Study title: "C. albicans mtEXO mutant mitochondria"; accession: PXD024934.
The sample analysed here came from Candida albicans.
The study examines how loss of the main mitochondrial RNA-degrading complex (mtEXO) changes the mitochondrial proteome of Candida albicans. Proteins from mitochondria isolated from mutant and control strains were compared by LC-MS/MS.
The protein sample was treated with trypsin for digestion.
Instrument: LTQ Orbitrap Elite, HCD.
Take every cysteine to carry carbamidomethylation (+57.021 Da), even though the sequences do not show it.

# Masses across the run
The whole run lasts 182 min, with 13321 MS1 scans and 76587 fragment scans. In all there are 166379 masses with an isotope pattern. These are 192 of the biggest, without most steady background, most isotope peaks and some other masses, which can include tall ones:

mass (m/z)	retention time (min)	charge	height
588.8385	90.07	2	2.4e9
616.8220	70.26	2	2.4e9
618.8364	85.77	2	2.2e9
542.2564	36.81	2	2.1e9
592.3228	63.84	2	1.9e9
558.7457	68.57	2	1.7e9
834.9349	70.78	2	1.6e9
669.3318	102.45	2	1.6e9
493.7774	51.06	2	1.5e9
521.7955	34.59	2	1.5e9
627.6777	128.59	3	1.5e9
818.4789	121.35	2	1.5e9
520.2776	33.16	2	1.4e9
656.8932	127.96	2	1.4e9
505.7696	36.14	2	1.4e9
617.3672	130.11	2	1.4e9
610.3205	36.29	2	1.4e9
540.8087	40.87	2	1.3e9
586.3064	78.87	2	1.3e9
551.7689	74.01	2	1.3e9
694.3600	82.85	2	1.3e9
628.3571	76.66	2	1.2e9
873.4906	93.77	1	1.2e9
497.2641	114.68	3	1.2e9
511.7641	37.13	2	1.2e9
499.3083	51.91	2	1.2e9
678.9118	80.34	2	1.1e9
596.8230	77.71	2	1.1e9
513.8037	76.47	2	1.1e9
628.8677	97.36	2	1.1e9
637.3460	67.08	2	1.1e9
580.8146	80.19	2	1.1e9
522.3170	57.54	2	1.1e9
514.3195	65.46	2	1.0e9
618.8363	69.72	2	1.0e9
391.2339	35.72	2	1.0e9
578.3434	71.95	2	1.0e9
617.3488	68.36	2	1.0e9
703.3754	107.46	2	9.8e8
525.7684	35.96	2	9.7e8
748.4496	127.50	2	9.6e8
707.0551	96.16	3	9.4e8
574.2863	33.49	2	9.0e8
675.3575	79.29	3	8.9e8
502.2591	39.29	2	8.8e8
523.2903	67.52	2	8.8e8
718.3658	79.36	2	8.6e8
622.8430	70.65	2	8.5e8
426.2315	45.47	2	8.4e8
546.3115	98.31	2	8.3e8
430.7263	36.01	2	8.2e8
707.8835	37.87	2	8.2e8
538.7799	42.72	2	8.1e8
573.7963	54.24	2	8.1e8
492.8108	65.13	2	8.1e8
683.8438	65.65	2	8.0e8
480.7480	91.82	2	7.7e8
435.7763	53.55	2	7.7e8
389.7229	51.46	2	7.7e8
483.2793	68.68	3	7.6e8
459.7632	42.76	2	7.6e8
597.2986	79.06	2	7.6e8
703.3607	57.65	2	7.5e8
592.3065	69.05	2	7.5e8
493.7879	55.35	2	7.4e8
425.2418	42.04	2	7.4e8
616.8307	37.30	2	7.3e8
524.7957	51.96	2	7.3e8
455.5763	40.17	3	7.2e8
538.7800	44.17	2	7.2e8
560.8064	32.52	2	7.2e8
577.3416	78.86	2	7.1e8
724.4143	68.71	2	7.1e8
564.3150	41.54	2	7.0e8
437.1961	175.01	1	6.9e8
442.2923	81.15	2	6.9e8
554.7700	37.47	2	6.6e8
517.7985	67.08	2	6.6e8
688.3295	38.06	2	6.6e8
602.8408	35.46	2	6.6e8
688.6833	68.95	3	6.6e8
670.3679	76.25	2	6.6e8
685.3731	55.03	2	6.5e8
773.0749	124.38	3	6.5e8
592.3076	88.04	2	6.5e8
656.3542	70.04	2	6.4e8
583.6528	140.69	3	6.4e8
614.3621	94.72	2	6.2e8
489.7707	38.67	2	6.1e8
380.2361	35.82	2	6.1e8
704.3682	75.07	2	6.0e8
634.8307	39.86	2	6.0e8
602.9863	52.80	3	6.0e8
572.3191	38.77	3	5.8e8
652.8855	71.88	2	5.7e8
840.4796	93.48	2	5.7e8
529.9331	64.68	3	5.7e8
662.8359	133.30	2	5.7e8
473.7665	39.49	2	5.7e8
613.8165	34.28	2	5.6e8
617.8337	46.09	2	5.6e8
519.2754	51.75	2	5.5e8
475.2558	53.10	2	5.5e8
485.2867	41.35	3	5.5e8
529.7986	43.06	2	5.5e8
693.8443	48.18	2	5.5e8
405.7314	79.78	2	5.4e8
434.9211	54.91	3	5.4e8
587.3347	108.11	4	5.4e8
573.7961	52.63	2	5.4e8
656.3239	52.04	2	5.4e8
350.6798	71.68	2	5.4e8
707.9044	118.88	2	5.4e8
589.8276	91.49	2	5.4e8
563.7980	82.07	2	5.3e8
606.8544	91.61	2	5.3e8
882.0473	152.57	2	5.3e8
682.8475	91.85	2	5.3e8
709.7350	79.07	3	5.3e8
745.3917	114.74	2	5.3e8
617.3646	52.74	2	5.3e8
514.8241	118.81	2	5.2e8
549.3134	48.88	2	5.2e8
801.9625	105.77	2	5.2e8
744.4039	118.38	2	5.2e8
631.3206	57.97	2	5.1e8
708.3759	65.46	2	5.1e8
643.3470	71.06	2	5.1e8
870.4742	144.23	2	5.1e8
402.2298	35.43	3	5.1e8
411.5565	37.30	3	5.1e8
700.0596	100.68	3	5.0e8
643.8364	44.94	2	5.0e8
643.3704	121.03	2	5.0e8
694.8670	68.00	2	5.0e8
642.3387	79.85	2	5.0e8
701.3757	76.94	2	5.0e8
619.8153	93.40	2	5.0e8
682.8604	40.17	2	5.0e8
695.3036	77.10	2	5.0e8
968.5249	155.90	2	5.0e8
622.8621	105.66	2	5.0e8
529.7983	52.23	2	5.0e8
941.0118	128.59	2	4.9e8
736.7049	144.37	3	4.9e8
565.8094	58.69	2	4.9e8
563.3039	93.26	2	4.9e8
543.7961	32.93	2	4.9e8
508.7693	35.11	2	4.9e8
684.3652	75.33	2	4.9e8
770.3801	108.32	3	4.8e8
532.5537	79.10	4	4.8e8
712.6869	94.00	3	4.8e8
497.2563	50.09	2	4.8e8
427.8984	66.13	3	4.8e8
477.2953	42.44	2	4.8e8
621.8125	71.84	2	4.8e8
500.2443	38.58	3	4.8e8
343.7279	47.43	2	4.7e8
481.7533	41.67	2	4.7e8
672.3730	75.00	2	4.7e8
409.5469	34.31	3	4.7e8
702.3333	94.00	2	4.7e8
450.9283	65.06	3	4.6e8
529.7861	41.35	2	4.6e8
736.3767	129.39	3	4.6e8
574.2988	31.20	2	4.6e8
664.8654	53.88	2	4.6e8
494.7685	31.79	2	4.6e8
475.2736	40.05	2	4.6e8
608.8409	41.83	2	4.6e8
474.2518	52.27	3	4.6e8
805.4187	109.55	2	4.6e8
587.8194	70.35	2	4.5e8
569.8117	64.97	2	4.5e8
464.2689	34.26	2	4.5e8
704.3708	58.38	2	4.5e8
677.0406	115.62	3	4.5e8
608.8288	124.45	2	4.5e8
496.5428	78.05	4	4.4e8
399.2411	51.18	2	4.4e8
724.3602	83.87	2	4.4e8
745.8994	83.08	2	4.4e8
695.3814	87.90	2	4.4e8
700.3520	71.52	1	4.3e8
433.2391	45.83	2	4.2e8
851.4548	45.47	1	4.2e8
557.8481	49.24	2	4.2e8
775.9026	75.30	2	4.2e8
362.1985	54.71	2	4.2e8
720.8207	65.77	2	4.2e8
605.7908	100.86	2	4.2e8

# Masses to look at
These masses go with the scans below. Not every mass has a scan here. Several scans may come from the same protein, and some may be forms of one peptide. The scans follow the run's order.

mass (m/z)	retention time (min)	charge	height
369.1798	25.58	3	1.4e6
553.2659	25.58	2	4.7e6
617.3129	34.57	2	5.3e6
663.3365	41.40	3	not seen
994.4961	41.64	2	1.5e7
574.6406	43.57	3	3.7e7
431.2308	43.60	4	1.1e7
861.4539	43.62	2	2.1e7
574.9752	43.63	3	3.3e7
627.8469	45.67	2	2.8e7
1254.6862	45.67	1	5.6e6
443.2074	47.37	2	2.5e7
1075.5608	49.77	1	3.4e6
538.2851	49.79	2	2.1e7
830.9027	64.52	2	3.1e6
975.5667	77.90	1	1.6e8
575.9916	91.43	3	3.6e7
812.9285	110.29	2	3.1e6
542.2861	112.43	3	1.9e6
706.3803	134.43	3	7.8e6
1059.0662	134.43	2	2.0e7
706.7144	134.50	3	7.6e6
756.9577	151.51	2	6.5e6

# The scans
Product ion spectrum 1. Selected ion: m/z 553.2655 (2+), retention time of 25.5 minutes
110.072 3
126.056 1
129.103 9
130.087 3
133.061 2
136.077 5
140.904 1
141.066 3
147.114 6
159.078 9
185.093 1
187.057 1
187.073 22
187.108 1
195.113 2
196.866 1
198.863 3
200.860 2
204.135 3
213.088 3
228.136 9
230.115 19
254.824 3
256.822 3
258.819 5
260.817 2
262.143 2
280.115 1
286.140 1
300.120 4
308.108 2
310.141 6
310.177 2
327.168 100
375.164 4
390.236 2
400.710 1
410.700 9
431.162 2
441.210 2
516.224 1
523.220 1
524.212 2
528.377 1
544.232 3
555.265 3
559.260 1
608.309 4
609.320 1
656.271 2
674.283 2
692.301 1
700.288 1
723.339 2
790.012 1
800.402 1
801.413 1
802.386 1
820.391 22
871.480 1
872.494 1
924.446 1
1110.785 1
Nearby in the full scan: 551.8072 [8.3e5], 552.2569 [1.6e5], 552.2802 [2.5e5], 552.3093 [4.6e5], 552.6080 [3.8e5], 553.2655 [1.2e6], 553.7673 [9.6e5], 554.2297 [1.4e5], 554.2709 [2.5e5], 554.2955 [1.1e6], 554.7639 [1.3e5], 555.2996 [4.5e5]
Annotated peaks: 820.391 = y7; 187.073 = b2; 129.103 = y1-H2O; 159.078 = a2; 410.700 = y7++; 147.114 = y1; 608.309 = y5; 300.120 = int(PDS); 130.087 = y1-NH3; 723.339 = y6; 674.283 = int(PDSMKD); 262.143 = y2; 390.236 = y3; 431.162 = int(PDSM); 802.386 = y7-H2O; 286.140 = b3; 559.260 = int(PDSMK)
Proposed sequence: GEVPDSMKDK (prob. 99%)
Protein: Heat shock protein 78, mitochondrial (HSP78, Q96UX5)

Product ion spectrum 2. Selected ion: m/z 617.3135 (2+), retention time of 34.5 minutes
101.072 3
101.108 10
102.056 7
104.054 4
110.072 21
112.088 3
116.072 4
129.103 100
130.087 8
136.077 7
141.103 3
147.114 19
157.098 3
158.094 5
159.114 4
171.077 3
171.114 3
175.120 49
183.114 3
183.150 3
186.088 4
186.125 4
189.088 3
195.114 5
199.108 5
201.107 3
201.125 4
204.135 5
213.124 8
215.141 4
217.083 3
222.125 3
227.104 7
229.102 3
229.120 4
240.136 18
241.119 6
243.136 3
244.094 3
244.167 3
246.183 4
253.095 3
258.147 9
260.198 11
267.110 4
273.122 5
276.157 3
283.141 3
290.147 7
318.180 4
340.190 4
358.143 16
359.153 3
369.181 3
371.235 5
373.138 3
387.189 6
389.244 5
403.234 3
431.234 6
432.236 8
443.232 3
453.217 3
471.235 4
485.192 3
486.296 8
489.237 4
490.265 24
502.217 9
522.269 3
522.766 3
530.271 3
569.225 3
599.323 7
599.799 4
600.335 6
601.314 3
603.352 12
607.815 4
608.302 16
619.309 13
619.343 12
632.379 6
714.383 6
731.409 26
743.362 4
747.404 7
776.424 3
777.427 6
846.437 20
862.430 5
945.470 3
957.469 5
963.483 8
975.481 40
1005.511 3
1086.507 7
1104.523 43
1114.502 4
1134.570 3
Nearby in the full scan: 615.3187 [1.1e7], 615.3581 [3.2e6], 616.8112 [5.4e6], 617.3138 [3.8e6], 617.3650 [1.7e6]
Annotated peaks: 175.120 = y1; 1104.523 = y9; 975.481 = y8; 731.409 = y6; 490.265 = y4; 846.437 = y7; 240.136 = b2-H2O; 608.302 = precursor-NH3++; 603.352 = y5; 101.108 = a1; 502.217 = b4; 258.147 = b2; 290.147 = y2; 1086.507 = y9-H2O; 102.056 = imm E; 241.119 = b2-NH3; 714.383 = y6-NH3; 387.189 = b3; 273.122 = y2-NH3; 158.094 = y1-NH3; 957.469 = y8-H2O; 229.120 = int(ID); 743.362 = b6; 201.125 = int(LS); 369.181 = b3-H2O; 101.072 = imm Q; 403.234 = y3; 112.088 = imm R-NH3; 244.094 = int(DQ); 485.192 = b4-NH3; 183.114 = int(LS-H2O); 373.138 = int(EDQ)
Proposed sequence: KEEDQLSIDR isolated at M+1 (prob. 99%)
Protein: Heat shock protein 78, mitochondrial (HSP78, Q96UX5)

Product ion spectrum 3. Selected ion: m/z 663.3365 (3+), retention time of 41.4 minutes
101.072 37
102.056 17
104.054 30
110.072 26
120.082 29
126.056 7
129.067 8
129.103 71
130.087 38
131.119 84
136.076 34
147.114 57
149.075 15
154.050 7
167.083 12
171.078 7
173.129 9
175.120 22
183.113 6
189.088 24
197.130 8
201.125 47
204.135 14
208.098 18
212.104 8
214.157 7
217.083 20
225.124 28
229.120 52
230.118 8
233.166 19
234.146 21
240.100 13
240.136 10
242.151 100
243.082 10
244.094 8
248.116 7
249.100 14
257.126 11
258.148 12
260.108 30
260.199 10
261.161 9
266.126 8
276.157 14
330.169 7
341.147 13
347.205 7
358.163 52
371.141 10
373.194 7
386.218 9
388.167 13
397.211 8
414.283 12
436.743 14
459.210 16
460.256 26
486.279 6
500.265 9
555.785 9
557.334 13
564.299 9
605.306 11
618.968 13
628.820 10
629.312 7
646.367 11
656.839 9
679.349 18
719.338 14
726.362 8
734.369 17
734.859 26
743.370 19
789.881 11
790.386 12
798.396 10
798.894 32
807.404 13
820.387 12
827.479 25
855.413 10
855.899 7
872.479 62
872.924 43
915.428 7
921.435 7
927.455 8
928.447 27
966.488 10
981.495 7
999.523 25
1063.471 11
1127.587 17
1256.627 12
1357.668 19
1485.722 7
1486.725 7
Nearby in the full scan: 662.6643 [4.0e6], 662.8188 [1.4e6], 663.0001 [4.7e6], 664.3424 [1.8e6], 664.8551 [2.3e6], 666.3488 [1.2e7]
Annotated peaks: 242.151 = b2; 129.103 = y1-H2O; 147.114 = y1; 872.924 = y15++; 130.087 = y1-NH3; 101.072 = imm Q; 798.894 = y14-NH3++; 104.054 = imm M; 225.124 = b2-NH3; 928.447 = y16-NH3++; 734.859 = y13-NH3++; 999.523 = y9; 827.479 = y7; 743.370 = y13++; 1357.668 = y12; 679.349 = y12++; 1127.587 = y10; 102.056 = imm E; 734.369 = y13-H2O++; 276.157 = y2; 807.404 = y14++; 388.167 = int(QMQ); 557.334 = y5; 258.148 = y2-H2O; 1256.627 = y11; 798.396 = y14-H2O++; 628.820 = y11++; 564.299 = y10++; 500.265 = y9++; 555.785 = y10-NH3++; 214.157 = a2; 373.194 = b3; 1486.725 = y13 isotope; 629.312 = b5; 1485.722 = y13
Proposed sequence: LQMQQTEQGDNRPALEK isolated at M+2 (prob. 99%)
Protein: Heat shock protein 78, mitochondrial (HSP78, Q96UX5)

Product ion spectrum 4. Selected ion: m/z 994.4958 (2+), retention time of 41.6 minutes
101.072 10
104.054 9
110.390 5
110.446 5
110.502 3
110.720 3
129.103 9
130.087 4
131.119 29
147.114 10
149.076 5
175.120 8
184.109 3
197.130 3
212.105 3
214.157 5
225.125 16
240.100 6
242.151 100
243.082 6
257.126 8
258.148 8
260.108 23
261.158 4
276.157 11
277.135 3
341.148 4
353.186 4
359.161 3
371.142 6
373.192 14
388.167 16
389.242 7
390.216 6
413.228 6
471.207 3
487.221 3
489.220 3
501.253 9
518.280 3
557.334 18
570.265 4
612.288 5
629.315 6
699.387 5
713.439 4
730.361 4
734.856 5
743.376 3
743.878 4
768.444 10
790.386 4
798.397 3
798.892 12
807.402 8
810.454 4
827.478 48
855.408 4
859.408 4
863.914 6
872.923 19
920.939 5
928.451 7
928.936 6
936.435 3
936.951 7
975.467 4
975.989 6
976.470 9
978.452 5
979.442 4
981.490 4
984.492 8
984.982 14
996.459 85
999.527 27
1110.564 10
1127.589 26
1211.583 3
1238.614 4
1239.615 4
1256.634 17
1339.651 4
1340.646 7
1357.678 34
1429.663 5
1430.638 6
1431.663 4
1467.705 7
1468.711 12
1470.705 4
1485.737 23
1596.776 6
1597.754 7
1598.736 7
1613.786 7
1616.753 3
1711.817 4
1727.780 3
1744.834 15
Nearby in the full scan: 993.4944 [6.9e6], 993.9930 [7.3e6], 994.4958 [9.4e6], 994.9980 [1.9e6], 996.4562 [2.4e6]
Annotated peaks: 242.151 = b2; 827.478 = y7; 1357.678 = y12; 999.527 = y9; 1127.589 = y10; 1485.737 = y13; 260.108 = int(QM); 872.923 = y15++; 557.334 = y5; 1256.634 = y11; 388.167 = int(QMQ); 225.125 = b2-NH3; 1744.834 = y15; 373.192 = b3; 984.982 = precursor-NH3++; 1468.711 = y13-NH3; 798.892 = y14-NH3++; 276.157 = y2; 101.072 = imm Q; 147.114 = y1; 1110.564 = y10-NH3; 501.253 = b4; 104.054 = imm M; 129.103 = y1-H2O; 807.402 = y14++; 984.492 = precursor-H2O++; 257.126 = int(QQ); 258.148 = y2-H2O; 1340.646 = y12-NH3; 1613.786 = y14; 928.451 = y16-NH3++; 389.242 = y3; 936.951 = y16++; 1597.754 = b14; 1596.776 = y14-NH3; 629.315 = b5; 863.914 = y15-H2O++; 734.856 = y13-NH3++; 1429.663 = b12; 214.157 = a2; 612.288 = b5-NH3; 130.087 = y1-NH3; 1239.615 = y11-NH3; 810.454 = y7-NH3; 341.148 = int(QTE-H2O); 859.408 = b7; 1238.614 = y11-H2O; 713.439 = y6; 743.878 = y13++ isotope; 730.361 = b6; 743.376 = y13++; 798.397 = y14-H2O++; 359.161 = int(QTE); 487.221 = int(QQTE)
Proposed sequence: LQMQQTEQGDNRPALEK isolated at M+2 (prob. 99%)
Protein: Heat shock protein 78, mitochondrial (HSP78, Q96UX5)

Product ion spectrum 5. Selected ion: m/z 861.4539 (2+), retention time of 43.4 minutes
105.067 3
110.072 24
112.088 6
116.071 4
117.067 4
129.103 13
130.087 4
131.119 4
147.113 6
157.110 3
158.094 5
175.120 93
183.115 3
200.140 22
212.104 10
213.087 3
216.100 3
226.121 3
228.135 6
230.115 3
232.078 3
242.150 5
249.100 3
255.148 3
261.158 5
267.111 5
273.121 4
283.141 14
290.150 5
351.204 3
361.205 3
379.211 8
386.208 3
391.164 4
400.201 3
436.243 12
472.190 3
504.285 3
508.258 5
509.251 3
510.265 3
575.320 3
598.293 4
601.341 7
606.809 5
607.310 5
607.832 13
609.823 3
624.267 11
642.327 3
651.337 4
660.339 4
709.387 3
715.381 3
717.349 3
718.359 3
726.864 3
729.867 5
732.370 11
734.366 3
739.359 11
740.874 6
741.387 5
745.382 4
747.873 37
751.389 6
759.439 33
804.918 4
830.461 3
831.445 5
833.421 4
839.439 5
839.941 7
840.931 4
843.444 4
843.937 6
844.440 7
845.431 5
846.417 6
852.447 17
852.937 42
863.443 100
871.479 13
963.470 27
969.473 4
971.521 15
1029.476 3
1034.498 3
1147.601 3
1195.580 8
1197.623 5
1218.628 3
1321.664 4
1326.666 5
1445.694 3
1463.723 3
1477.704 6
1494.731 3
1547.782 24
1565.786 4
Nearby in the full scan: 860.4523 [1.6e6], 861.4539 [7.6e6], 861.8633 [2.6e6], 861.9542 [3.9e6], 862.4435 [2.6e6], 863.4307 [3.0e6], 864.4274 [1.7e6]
Annotated peaks: 175.120 = y1; 852.937 = precursor-NH3++; 759.439 = y7; 963.470 = b8; 1547.782 = b14; 110.072 = imm H; 852.447 = precursor-H2O++; 971.521 = y9; 607.832 = y11++; 732.370 = y13-NH3++; 379.211 = b3; 751.389 = b6; 740.874 = y13++; 112.088 = imm R-NH3; 242.150 = b2; 290.150 = y2; 1326.666 = y12-NH3; 158.094 = y1-NH3; 508.258 = b4; 1197.623 = y11-NH3; 267.111 = int(HE); 660.339 = b12++; 273.121 = y2-NH3; 651.337 = b12-H2O++; 804.918 = y14++; 575.320 = y5; 386.208 = y3-NH3; 509.251 = b9-NH3++; 1147.601 = b10; 157.110 = y1-H2O; 609.823 = b11++; 1463.723 = y13-NH3; 213.087 = int(PD); 361.205 = b3-H2O; 1218.628 = b11; 249.100 = int(HE-H2O); 1034.498 = b9; 734.366 = b6-NH3; 504.285 = y4
Proposed sequence: LQHESRPDAIATLDR (prob. 99%)
Protein: Heat shock protein 78, mitochondrial (HSP78, Q96UX5)

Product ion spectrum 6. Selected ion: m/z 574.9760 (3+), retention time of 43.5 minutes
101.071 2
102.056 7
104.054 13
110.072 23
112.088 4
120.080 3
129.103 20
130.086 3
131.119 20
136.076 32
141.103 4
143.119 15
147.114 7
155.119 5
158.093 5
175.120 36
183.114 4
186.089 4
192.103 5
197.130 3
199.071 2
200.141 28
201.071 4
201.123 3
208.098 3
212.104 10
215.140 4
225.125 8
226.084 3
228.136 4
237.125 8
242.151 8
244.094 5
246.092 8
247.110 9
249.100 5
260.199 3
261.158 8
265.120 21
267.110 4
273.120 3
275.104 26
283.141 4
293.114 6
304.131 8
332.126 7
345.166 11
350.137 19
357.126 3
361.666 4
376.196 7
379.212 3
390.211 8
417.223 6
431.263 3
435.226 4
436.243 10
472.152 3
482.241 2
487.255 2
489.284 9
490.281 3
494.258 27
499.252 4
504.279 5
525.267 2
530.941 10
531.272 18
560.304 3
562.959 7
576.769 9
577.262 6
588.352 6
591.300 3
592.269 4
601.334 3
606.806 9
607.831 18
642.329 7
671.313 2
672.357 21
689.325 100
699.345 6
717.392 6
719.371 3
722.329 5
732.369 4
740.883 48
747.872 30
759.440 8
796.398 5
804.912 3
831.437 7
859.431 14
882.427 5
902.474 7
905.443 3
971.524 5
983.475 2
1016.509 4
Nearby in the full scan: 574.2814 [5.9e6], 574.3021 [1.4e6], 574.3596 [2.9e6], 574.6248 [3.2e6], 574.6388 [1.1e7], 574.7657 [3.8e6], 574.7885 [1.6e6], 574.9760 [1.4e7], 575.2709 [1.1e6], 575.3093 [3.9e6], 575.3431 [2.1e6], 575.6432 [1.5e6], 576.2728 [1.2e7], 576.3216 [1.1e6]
Annotated peaks: 740.883 = y13++; 175.120 = y1; 494.258 = y13+++; 110.072 = imm H; 672.357 = y12++; 607.831 = y11++; 759.440 = y7; 242.151 = b2; 225.125 = b2-NH3; 102.056 = imm E; 376.196 = b6++; 971.524 = y9; 504.279 = y4; 796.398 = y14-NH3++; 158.093 = y1-NH3; 112.088 = imm R-NH3; 732.369 = y13-NH3++; 804.912 = y14++; 379.212 = b3; 273.120 = y2-NH3; 101.071 = imm Q; 482.241 = b8++; 487.255 = y4-NH3
Proposed sequence: LQHESRPDAIATLDR isolated at M+1 (prob. 99%)
Protein: Heat shock protein 78, mitochondrial (HSP78, Q96UX5)

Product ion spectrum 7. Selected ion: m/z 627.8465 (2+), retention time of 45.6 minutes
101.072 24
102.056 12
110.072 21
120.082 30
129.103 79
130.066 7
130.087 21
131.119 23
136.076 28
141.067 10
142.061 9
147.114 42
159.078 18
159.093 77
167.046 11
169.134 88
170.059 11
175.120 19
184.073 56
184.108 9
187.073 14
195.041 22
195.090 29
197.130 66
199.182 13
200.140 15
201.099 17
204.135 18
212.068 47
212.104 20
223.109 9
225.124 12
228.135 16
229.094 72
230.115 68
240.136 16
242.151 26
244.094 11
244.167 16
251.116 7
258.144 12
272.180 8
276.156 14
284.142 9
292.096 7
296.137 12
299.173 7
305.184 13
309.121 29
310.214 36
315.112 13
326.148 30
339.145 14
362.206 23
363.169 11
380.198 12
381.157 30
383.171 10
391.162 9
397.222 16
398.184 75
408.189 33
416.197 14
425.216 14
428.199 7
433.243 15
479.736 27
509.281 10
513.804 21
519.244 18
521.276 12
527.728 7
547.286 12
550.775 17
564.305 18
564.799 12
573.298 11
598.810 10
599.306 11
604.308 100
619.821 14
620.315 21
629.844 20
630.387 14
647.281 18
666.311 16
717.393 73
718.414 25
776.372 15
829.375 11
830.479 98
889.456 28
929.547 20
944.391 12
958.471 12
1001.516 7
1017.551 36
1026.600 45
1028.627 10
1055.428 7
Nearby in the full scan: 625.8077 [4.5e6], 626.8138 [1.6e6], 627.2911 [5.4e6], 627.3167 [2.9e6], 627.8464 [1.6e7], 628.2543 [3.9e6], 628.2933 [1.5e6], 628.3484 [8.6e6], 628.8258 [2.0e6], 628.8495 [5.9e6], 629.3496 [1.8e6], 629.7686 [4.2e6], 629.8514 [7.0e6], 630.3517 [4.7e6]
Annotated peaks: 604.308 = y7; 830.479 = y9; 129.103 = y1-H2O; 717.393 = y8; 229.094 = b2; 230.115 = int(AGT); 212.068 = b2-NH3; 1026.600 = y11; 147.114 = y1; 310.214 = int(PVL); 408.189 = b4-NH3; 326.148 = b3; 309.121 = b3-NH3; 362.206 = y4; 513.804 = y11++; 130.087 = y1-NH3; 212.104 = int(AGT-H2O); 929.547 = y10; 204.135 = y2; 201.099 = a2; 397.222 = a4; 433.243 = y5; 425.216 = b4; 305.184 = y3; 521.276 = b5-NH3; 547.286 = y6
Proposed sequence: NNPVLIGNAGTGK (prob. 99%)
Protein: Heat shock protein 78, mitochondrial (HSP78, Q96UX5)

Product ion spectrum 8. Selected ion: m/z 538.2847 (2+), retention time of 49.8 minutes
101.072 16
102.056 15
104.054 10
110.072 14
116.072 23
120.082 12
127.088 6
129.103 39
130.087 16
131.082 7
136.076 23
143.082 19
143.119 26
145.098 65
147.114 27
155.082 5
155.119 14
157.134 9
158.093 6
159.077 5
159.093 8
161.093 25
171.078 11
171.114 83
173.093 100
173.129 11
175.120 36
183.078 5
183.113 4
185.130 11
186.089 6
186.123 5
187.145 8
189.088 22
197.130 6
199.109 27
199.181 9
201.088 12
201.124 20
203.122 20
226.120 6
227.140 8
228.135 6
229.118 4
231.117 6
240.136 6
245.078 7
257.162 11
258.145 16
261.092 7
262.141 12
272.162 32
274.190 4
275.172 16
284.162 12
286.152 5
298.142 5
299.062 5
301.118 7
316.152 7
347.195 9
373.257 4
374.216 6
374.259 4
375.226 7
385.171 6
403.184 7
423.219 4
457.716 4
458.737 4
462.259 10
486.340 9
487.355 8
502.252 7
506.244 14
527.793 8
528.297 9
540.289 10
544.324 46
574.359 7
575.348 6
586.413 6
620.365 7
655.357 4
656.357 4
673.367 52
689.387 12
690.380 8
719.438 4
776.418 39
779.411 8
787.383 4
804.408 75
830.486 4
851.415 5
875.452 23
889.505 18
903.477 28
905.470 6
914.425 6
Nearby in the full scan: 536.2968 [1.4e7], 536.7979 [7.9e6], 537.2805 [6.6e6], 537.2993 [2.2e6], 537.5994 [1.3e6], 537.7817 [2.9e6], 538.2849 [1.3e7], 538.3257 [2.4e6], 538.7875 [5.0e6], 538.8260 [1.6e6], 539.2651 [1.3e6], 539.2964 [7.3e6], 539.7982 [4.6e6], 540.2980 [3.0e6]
Annotated peaks: 173.093 = b2; 804.408 = y7; 145.098 = a2; 673.367 = y6; 544.324 = y5; 175.120 = y1; 272.162 = b3; 903.477 = y8; 101.072 = imm Q; 102.056 = imm E; 104.054 = imm M; 374.216 = y3; 158.093 = y1-NH3; 155.082 = b2-H2O; 286.152 = y2-NH3; 787.383 = y7-NH3; 655.357 = y6-H2O
Proposed sequence: TAVMEGLAQR (prob. 99%)
Protein: Heat shock protein 78, mitochondrial (HSP78, Q96UX5)

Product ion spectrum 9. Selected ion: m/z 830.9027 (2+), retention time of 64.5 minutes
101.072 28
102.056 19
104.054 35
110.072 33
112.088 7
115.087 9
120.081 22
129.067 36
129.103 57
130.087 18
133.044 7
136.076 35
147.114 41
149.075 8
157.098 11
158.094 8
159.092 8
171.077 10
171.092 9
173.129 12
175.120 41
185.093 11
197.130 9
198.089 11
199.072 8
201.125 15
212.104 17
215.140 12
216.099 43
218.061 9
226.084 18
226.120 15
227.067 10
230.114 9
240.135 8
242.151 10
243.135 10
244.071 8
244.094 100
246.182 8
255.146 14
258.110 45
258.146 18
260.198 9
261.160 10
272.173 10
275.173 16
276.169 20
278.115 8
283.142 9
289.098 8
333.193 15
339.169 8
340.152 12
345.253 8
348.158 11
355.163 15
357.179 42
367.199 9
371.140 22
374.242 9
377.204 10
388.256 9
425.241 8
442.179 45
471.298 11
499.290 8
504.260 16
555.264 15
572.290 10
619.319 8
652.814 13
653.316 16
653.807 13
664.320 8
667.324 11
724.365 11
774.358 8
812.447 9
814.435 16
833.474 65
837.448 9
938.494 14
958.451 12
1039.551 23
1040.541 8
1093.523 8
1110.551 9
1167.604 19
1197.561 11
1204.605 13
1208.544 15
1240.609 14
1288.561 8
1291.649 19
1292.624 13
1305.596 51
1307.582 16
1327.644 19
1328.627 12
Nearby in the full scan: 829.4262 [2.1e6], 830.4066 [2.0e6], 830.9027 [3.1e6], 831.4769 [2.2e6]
Annotated peaks: 129.103 = y1-H2O; 147.114 = y1; 136.076 = imm Y; 104.054 = imm M; 1039.551 = y8; 1167.604 = y10; 102.056 = imm E; 1327.644 = y11; 130.087 = y1-NH3; 201.125 = b2; 938.494 = y7; 173.129 = a2; 724.365 = y5; 837.448 = y6; 664.320 = y11++; 112.088 = imm R-NH3; 133.044 = imm C(cam)
Proposed sequence: LSMCGATTIEEYRK isolated at M+2 (prob. 95%)
Protein: Heat shock protein 78, mitochondrial (HSP78, Q96UX5)

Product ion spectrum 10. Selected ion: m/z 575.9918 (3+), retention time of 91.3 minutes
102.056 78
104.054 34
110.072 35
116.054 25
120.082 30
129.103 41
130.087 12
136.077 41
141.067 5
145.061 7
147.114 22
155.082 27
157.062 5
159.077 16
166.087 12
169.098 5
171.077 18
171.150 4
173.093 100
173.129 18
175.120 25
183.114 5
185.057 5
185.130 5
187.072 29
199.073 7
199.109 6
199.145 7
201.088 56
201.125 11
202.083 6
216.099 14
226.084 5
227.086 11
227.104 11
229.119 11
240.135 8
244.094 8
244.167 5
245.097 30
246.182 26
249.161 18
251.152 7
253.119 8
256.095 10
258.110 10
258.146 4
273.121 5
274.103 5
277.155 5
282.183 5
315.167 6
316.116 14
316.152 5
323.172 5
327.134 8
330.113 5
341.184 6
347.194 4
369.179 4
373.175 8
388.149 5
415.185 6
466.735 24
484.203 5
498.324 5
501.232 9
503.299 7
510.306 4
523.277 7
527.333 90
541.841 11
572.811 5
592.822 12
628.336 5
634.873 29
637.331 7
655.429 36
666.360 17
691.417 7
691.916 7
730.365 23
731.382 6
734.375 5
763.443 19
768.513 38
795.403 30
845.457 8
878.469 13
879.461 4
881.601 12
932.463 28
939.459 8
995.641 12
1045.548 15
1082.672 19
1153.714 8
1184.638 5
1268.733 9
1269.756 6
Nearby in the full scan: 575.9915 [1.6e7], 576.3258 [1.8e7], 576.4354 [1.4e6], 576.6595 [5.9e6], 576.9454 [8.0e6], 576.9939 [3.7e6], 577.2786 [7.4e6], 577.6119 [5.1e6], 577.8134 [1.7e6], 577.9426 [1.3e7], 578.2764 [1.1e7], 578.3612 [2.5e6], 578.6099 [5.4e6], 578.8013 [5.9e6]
Annotated peaks: 173.093 = a2; 527.333 = y5; 102.056 = imm E; 201.088 = b2; 768.513 = y7; 655.429 = y6; 634.873 = y12++; 175.120 = y1; 1082.672 = y10; 763.443 = y15++; 881.601 = y8; 995.641 = y9; 541.841 = y10++; 256.095 = int(EGS-H2O); 258.110 = b3; 1268.733 = y12; 1153.714 = y11; 240.135 = int(GSI-H2O); 373.175 = int(GSID); 327.134 = b4-H2O; 691.916 = y13++ isotope; 691.417 = y13++; 315.167 = int(SNL); 274.103 = int(EGS); 316.152 = int(SID); 388.149 = int(DASN); 273.121 = int(ASN); 282.183 = int(PAL); 498.324 = y9++; 510.306 = y5-NH3; 258.146 = int(GSI)
Proposed sequence: AEGSIDASNLLKPALAR (prob. 99%)
Protein: Heat shock protein 78, mitochondrial (HSP78, Q96UX5)

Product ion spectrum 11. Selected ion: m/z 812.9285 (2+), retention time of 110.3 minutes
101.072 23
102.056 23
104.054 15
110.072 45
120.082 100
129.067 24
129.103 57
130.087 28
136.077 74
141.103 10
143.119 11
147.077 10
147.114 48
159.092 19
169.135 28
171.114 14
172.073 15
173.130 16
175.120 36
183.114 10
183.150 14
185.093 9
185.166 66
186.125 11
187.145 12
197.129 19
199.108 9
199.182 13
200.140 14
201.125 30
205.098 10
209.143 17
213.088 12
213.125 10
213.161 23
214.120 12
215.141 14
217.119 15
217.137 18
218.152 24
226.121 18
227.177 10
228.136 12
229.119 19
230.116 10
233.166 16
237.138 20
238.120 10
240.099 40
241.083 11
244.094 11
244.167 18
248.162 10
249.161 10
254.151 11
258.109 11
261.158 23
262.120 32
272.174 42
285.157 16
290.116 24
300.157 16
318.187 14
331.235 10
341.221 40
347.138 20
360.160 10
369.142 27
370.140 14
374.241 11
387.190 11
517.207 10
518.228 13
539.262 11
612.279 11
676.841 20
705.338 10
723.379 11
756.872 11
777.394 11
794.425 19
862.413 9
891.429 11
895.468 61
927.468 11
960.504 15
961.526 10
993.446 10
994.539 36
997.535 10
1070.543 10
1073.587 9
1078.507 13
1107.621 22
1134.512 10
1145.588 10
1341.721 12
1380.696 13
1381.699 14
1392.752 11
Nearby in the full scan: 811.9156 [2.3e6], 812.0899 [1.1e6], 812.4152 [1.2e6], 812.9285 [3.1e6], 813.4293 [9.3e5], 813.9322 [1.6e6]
Annotated peaks: 136.077 = imm Y; 895.468 = y8; 175.120 = y1; 994.539 = y9; 1107.621 = y10; 794.425 = y7; 217.137 = a2; 104.054 = imm M; 1381.699 = y13 isotope; 518.228 = b5; 1380.696 = y13; 723.379 = y6; 777.394 = y7-NH3; 539.262 = y4; 360.160 = b3
Proposed sequence: IMDSALVTAALYSNR (prob. 99%)
Protein: Heat shock protein 78, mitochondrial (HSP78, Q96UX5)

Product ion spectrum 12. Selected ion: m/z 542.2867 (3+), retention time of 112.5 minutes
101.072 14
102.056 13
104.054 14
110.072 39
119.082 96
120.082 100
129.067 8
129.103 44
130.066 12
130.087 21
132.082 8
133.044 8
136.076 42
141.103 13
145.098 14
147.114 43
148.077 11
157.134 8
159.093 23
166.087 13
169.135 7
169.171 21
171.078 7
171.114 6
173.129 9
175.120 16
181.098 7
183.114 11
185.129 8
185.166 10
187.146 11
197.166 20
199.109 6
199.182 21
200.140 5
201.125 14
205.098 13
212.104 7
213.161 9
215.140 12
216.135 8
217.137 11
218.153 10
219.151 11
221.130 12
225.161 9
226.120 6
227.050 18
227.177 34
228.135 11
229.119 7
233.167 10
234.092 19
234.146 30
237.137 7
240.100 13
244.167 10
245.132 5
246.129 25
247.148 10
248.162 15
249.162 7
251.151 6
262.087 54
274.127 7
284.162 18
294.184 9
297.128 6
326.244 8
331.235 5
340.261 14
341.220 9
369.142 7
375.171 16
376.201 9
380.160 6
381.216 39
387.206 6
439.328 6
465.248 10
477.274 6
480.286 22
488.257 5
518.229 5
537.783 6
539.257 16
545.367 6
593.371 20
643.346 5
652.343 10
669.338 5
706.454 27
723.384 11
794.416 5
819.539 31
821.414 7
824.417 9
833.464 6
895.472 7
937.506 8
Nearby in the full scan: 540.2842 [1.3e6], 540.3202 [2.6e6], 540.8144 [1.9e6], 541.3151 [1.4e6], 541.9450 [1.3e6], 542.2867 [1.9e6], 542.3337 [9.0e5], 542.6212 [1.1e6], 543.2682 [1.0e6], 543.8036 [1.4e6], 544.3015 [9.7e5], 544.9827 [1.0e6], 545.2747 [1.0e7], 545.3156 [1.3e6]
Same neutral mass as scan 11, at another charge, but 2 min later. The peaks in common include scan 11's b5, y1, y4, y6, y7 and y8.
Annotated peaks: 136.076 = imm Y; 175.120 = y1; 539.257 = y4; 104.054 = imm M; 217.137 = a2; 723.384 = y6; 652.343 = y5; 376.201 = y3; 895.472 = y8; 794.416 = y7; 245.132 = b2; 518.229 = b5
Proposed sequence: IMDSALVTAALYSNR (prob. 90%)
Protein: Heat shock protein 78, mitochondrial (HSP78, Q96UX5)

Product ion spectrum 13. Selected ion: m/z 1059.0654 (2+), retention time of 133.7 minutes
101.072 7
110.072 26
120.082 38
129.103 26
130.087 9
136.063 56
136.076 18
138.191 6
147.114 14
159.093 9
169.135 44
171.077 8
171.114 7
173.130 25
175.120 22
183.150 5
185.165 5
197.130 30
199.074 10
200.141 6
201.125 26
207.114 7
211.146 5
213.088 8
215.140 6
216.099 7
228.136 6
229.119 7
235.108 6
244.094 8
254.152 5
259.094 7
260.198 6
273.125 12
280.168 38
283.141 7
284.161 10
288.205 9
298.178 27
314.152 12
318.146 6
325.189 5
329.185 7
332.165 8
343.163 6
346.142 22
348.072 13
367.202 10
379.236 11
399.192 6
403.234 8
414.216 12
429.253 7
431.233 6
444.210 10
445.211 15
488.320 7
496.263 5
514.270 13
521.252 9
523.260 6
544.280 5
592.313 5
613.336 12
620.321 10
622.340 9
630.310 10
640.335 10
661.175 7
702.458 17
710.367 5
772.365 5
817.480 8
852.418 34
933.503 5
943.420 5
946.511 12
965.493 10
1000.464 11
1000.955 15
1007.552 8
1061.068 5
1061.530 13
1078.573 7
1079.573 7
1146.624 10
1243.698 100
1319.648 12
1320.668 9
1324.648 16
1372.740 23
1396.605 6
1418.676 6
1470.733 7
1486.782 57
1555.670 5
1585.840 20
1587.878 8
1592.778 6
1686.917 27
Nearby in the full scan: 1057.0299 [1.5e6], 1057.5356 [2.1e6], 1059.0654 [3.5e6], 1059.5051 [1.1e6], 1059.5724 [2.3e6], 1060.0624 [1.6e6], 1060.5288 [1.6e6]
Annotated peaks: 1243.698 = y11; 1486.782 = y13; 280.168 = int(PVT-H2O); 120.082 = imm F; 298.178 = int(PVT); 1686.917 = y15; 1372.740 = y12; 175.120 = y1; 1585.840 = y14; 702.458 = y6; 514.270 = b5-H2O; 946.511 = y8; 314.152 = b3-H2O; 613.336 = b6-H2O; 1146.624 = y10; 444.210 = int(TVNE); 640.335 = int(PVTVNE); 284.161 = int(SPV); 622.340 = y11++; 288.205 = y2; 332.165 = b3; 403.234 = a4; 817.480 = y7; 488.320 = y4; 207.114 = a2; 431.233 = b4; 343.163 = int(VNE); 235.108 = b2; 933.503 = y17-NH3++
Proposed sequence: FSPVTVNEPTVEDTISILR (prob. 99%)
Protein: Heat shock protein 78, mitochondrial (HSP78, Q96UX5)

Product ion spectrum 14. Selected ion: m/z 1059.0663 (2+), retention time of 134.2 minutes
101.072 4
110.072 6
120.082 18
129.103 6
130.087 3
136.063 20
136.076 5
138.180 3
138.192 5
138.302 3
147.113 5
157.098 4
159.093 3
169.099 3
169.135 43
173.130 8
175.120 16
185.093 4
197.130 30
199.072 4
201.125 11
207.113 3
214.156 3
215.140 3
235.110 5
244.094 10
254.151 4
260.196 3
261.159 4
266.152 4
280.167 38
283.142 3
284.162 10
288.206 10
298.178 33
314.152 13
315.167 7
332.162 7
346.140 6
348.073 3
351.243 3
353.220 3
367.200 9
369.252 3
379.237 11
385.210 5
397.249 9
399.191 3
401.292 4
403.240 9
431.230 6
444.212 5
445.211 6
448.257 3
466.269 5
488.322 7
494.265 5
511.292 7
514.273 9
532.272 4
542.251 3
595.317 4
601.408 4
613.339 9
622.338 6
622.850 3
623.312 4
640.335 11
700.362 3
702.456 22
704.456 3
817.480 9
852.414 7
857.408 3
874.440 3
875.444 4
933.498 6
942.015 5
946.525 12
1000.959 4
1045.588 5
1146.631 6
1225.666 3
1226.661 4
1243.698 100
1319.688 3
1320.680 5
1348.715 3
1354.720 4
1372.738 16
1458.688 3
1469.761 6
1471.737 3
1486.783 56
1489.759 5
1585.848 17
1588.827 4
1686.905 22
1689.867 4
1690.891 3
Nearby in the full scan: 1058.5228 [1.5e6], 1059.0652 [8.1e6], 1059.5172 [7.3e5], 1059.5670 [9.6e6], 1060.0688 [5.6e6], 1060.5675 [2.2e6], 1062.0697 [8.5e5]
Same precursor as scan 13. Shared peaks include that scan's y7, y8, y10, y11, y12, y13, y14 and y15.
Annotated peaks: 1243.698 = y11; 1486.783 = y13; 169.135 = int(PV-CO); 280.167 = int(PVT-H2O); 298.178 = int(PVT); 197.130 = int(PV); 1686.905 = y15; 702.456 = y6; 120.082 = imm F; 1585.848 = y14; 1372.738 = y12; 175.120 = y1; 314.152 = b3-H2O; 946.525 = y8; 201.125 = int(VT); 640.335 = int(PVTVNE); 288.206 = y2; 284.162 = int(SPV); 244.094 = int(NE); 817.480 = y7; 613.339 = b6-H2O; 514.273 = b5-H2O; 397.249 = int(PVTV); 403.240 = a4; 173.130 = int(VT-CO); 488.322 = y4; 511.292 = int(PVTVN); 315.167 = int(TVN); 332.162 = b3; 1469.761 = y13-NH3; 933.498 = y17-NH3++; 1146.631 = y10; 431.230 = b4; 942.015 = y17++; 1045.588 = y9; 444.212 = int(TVNE); 235.110 = b2; 385.210 = int(SPVT); 601.408 = y5; 1354.720 = y12-H2O; 266.152 = int(SPV-H2O); 1226.661 = y11-NH3; 401.292 = y3; 532.272 = b5; 157.098 = int(SP-CO); 185.093 = int(SP); 1225.666 = y11-H2O; 207.113 = a2; 542.251 = int(PTVED); 874.440 = b8; 215.140 = int(TI); 857.408 = b8-NH3
Proposed sequence: FSPVTVNEPTVEDTISILR (prob. 99%)
Protein: Heat shock protein 78, mitochondrial (HSP78, Q96UX5)

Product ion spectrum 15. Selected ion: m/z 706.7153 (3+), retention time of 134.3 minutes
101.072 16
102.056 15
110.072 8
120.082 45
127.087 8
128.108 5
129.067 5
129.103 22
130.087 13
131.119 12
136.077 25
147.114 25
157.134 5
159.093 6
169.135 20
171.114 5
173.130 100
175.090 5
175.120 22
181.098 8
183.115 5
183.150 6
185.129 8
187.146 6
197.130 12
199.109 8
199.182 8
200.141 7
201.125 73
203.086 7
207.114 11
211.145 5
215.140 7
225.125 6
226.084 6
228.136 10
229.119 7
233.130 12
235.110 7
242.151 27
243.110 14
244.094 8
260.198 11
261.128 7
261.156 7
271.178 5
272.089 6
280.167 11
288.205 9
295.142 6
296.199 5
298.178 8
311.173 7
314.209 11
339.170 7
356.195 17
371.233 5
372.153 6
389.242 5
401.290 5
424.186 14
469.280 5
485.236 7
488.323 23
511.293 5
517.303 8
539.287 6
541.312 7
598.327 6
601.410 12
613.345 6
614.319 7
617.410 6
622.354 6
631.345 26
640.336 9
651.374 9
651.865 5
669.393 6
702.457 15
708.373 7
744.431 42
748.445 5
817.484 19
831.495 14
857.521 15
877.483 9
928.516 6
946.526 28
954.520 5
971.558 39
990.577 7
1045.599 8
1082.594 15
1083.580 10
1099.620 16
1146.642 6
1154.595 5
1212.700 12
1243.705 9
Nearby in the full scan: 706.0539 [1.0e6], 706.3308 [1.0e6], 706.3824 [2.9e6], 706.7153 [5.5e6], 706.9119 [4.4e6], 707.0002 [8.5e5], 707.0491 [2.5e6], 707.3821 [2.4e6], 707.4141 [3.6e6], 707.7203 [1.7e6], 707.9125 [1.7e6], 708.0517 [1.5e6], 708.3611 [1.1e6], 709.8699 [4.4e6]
Annotated peaks: 120.082 = imm F; 946.526 = y8; 631.345 = b6; 488.323 = y4; 175.120 = y1; 817.484 = y7; 102.056 = imm E; 702.457 = y6; 601.410 = y5; 314.209 = int(ISI); 280.167 = int(PVT-H2O); 207.114 = a2; 640.336 = int(PVTVNE); 288.205 = y2; 1243.705 = y11; 298.178 = int(PVT); 1045.599 = y9; 235.110 = b2; 622.354 = y11++; 1146.642 = y10; 928.516 = y8-H2O; 613.345 = b6-H2O; 401.290 = y3; 511.293 = int(PVTVN); 296.199 = int(ISI-H2O); 271.178 = y2-NH3
Proposed sequence: FSPVTVNEPTVEDTISILR isolated at M+1 (prob. 98%)
Protein: Heat shock protein 78, mitochondrial (HSP78, Q96UX5)

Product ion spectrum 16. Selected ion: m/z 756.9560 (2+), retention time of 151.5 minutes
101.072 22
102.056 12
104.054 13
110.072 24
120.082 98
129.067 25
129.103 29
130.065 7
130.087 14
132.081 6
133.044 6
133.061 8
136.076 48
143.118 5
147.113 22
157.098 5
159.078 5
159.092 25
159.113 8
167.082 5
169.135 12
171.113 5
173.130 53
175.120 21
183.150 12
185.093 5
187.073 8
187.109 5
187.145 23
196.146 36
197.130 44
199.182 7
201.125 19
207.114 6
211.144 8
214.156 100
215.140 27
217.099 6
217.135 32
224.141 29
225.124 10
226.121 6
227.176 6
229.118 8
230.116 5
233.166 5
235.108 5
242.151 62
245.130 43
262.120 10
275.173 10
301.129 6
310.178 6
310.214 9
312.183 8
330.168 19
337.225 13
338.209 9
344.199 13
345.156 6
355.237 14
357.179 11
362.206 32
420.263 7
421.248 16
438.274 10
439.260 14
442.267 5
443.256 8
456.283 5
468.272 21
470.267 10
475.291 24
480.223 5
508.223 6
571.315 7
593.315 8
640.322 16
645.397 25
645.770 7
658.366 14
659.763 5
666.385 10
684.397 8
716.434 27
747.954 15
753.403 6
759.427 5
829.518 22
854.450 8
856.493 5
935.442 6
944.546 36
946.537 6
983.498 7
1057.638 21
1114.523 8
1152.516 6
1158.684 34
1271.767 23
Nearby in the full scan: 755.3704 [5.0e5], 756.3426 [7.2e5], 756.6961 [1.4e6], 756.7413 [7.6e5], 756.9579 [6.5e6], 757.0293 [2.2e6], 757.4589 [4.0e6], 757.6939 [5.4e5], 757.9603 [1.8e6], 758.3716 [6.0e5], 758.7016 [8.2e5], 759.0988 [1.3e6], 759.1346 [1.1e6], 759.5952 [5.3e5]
Annotated peaks: 214.156 = a2; 242.151 = b2; 944.546 = y10; 1158.684 = y12; 362.206 = y4; 224.141 = b2-H2O; 129.103 = y1-H2O; 716.434 = y8; 645.397 = y7; 475.291 = y5; 1271.767 = y13; 101.072 = a1; 147.113 = y1; 829.518 = y9; 1057.638 = y11; 330.168 = int(TLD); 201.125 = y2-NH3; 747.954 = precursor-H2O++; 439.260 = b4-NH3; 355.237 = b3; 130.087 = y1-NH3; 337.225 = b3-H2O; 357.179 = int(DLAG); 438.274 = b4-H2O; 666.385 = b6-H2O; 275.173 = y3; 225.124 = b2-NH3; 338.209 = b3-NH3; 684.397 = b6; 456.283 = b4
Proposed sequence: QIITLDLAGIISGAK (prob. 99%)
Protein: Heat shock protein 78, mitochondrial (HSP78, Q96UX5)

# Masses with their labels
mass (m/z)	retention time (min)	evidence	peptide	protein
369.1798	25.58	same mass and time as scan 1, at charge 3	GEVPDSMKDK	HSP78
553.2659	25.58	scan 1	GEVPDSMKDK	HSP78
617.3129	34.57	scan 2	KEEDQLSIDR isolated at M+1	HSP78
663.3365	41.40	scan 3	LQMQQTEQGDNRPALEK isolated at M+2	HSP78
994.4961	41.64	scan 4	LQMQQTEQGDNRPALEK isolated at M+2	HSP78
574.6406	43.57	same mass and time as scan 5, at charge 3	LQHESRPDAIATLDR	HSP78
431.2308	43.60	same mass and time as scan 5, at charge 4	LQHESRPDAIATLDR	HSP78
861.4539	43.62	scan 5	LQHESRPDAIATLDR	HSP78
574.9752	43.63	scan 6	LQHESRPDAIATLDR isolated at M+1	HSP78
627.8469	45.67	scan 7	NNPVLIGNAGTGK	HSP78
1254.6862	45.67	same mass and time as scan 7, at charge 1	NNPVLIGNAGTGK	HSP78
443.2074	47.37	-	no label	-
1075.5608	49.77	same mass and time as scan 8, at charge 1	TAVMEGLAQR	HSP78
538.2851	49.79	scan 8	TAVMEGLAQR	HSP78
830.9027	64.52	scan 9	LSMCGATTIEEYRK isolated at M+2	HSP78
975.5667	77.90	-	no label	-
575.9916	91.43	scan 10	AEGSIDASNLLKPALAR	HSP78
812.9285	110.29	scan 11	IMDSALVTAALYSNR	HSP78
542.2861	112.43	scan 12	IMDSALVTAALYSNR	HSP78
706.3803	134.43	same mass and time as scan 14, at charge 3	FSPVTVNEPTVEDTISILR	HSP78
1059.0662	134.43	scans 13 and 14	FSPVTVNEPTVEDTISILR	HSP78
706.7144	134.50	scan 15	FSPVTVNEPTVEDTISILR isolated at M+1	HSP78
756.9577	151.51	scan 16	QIITLDLAGIISGAK	HSP78

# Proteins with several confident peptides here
- Scans 1, 2, 3, 4, 5, 6, 7, 8, 9, 10, 11, 12, 13, 14, 15 and 16: 11 peptides of Heat shock protein 78, mitochondrial (HSP78, Q96UX5). These scans cover residues 74-90, 127-149, 153-177, 216-232, 235-248, 260-278, 292-306, 330-344 and 358-367 of its 812 residues.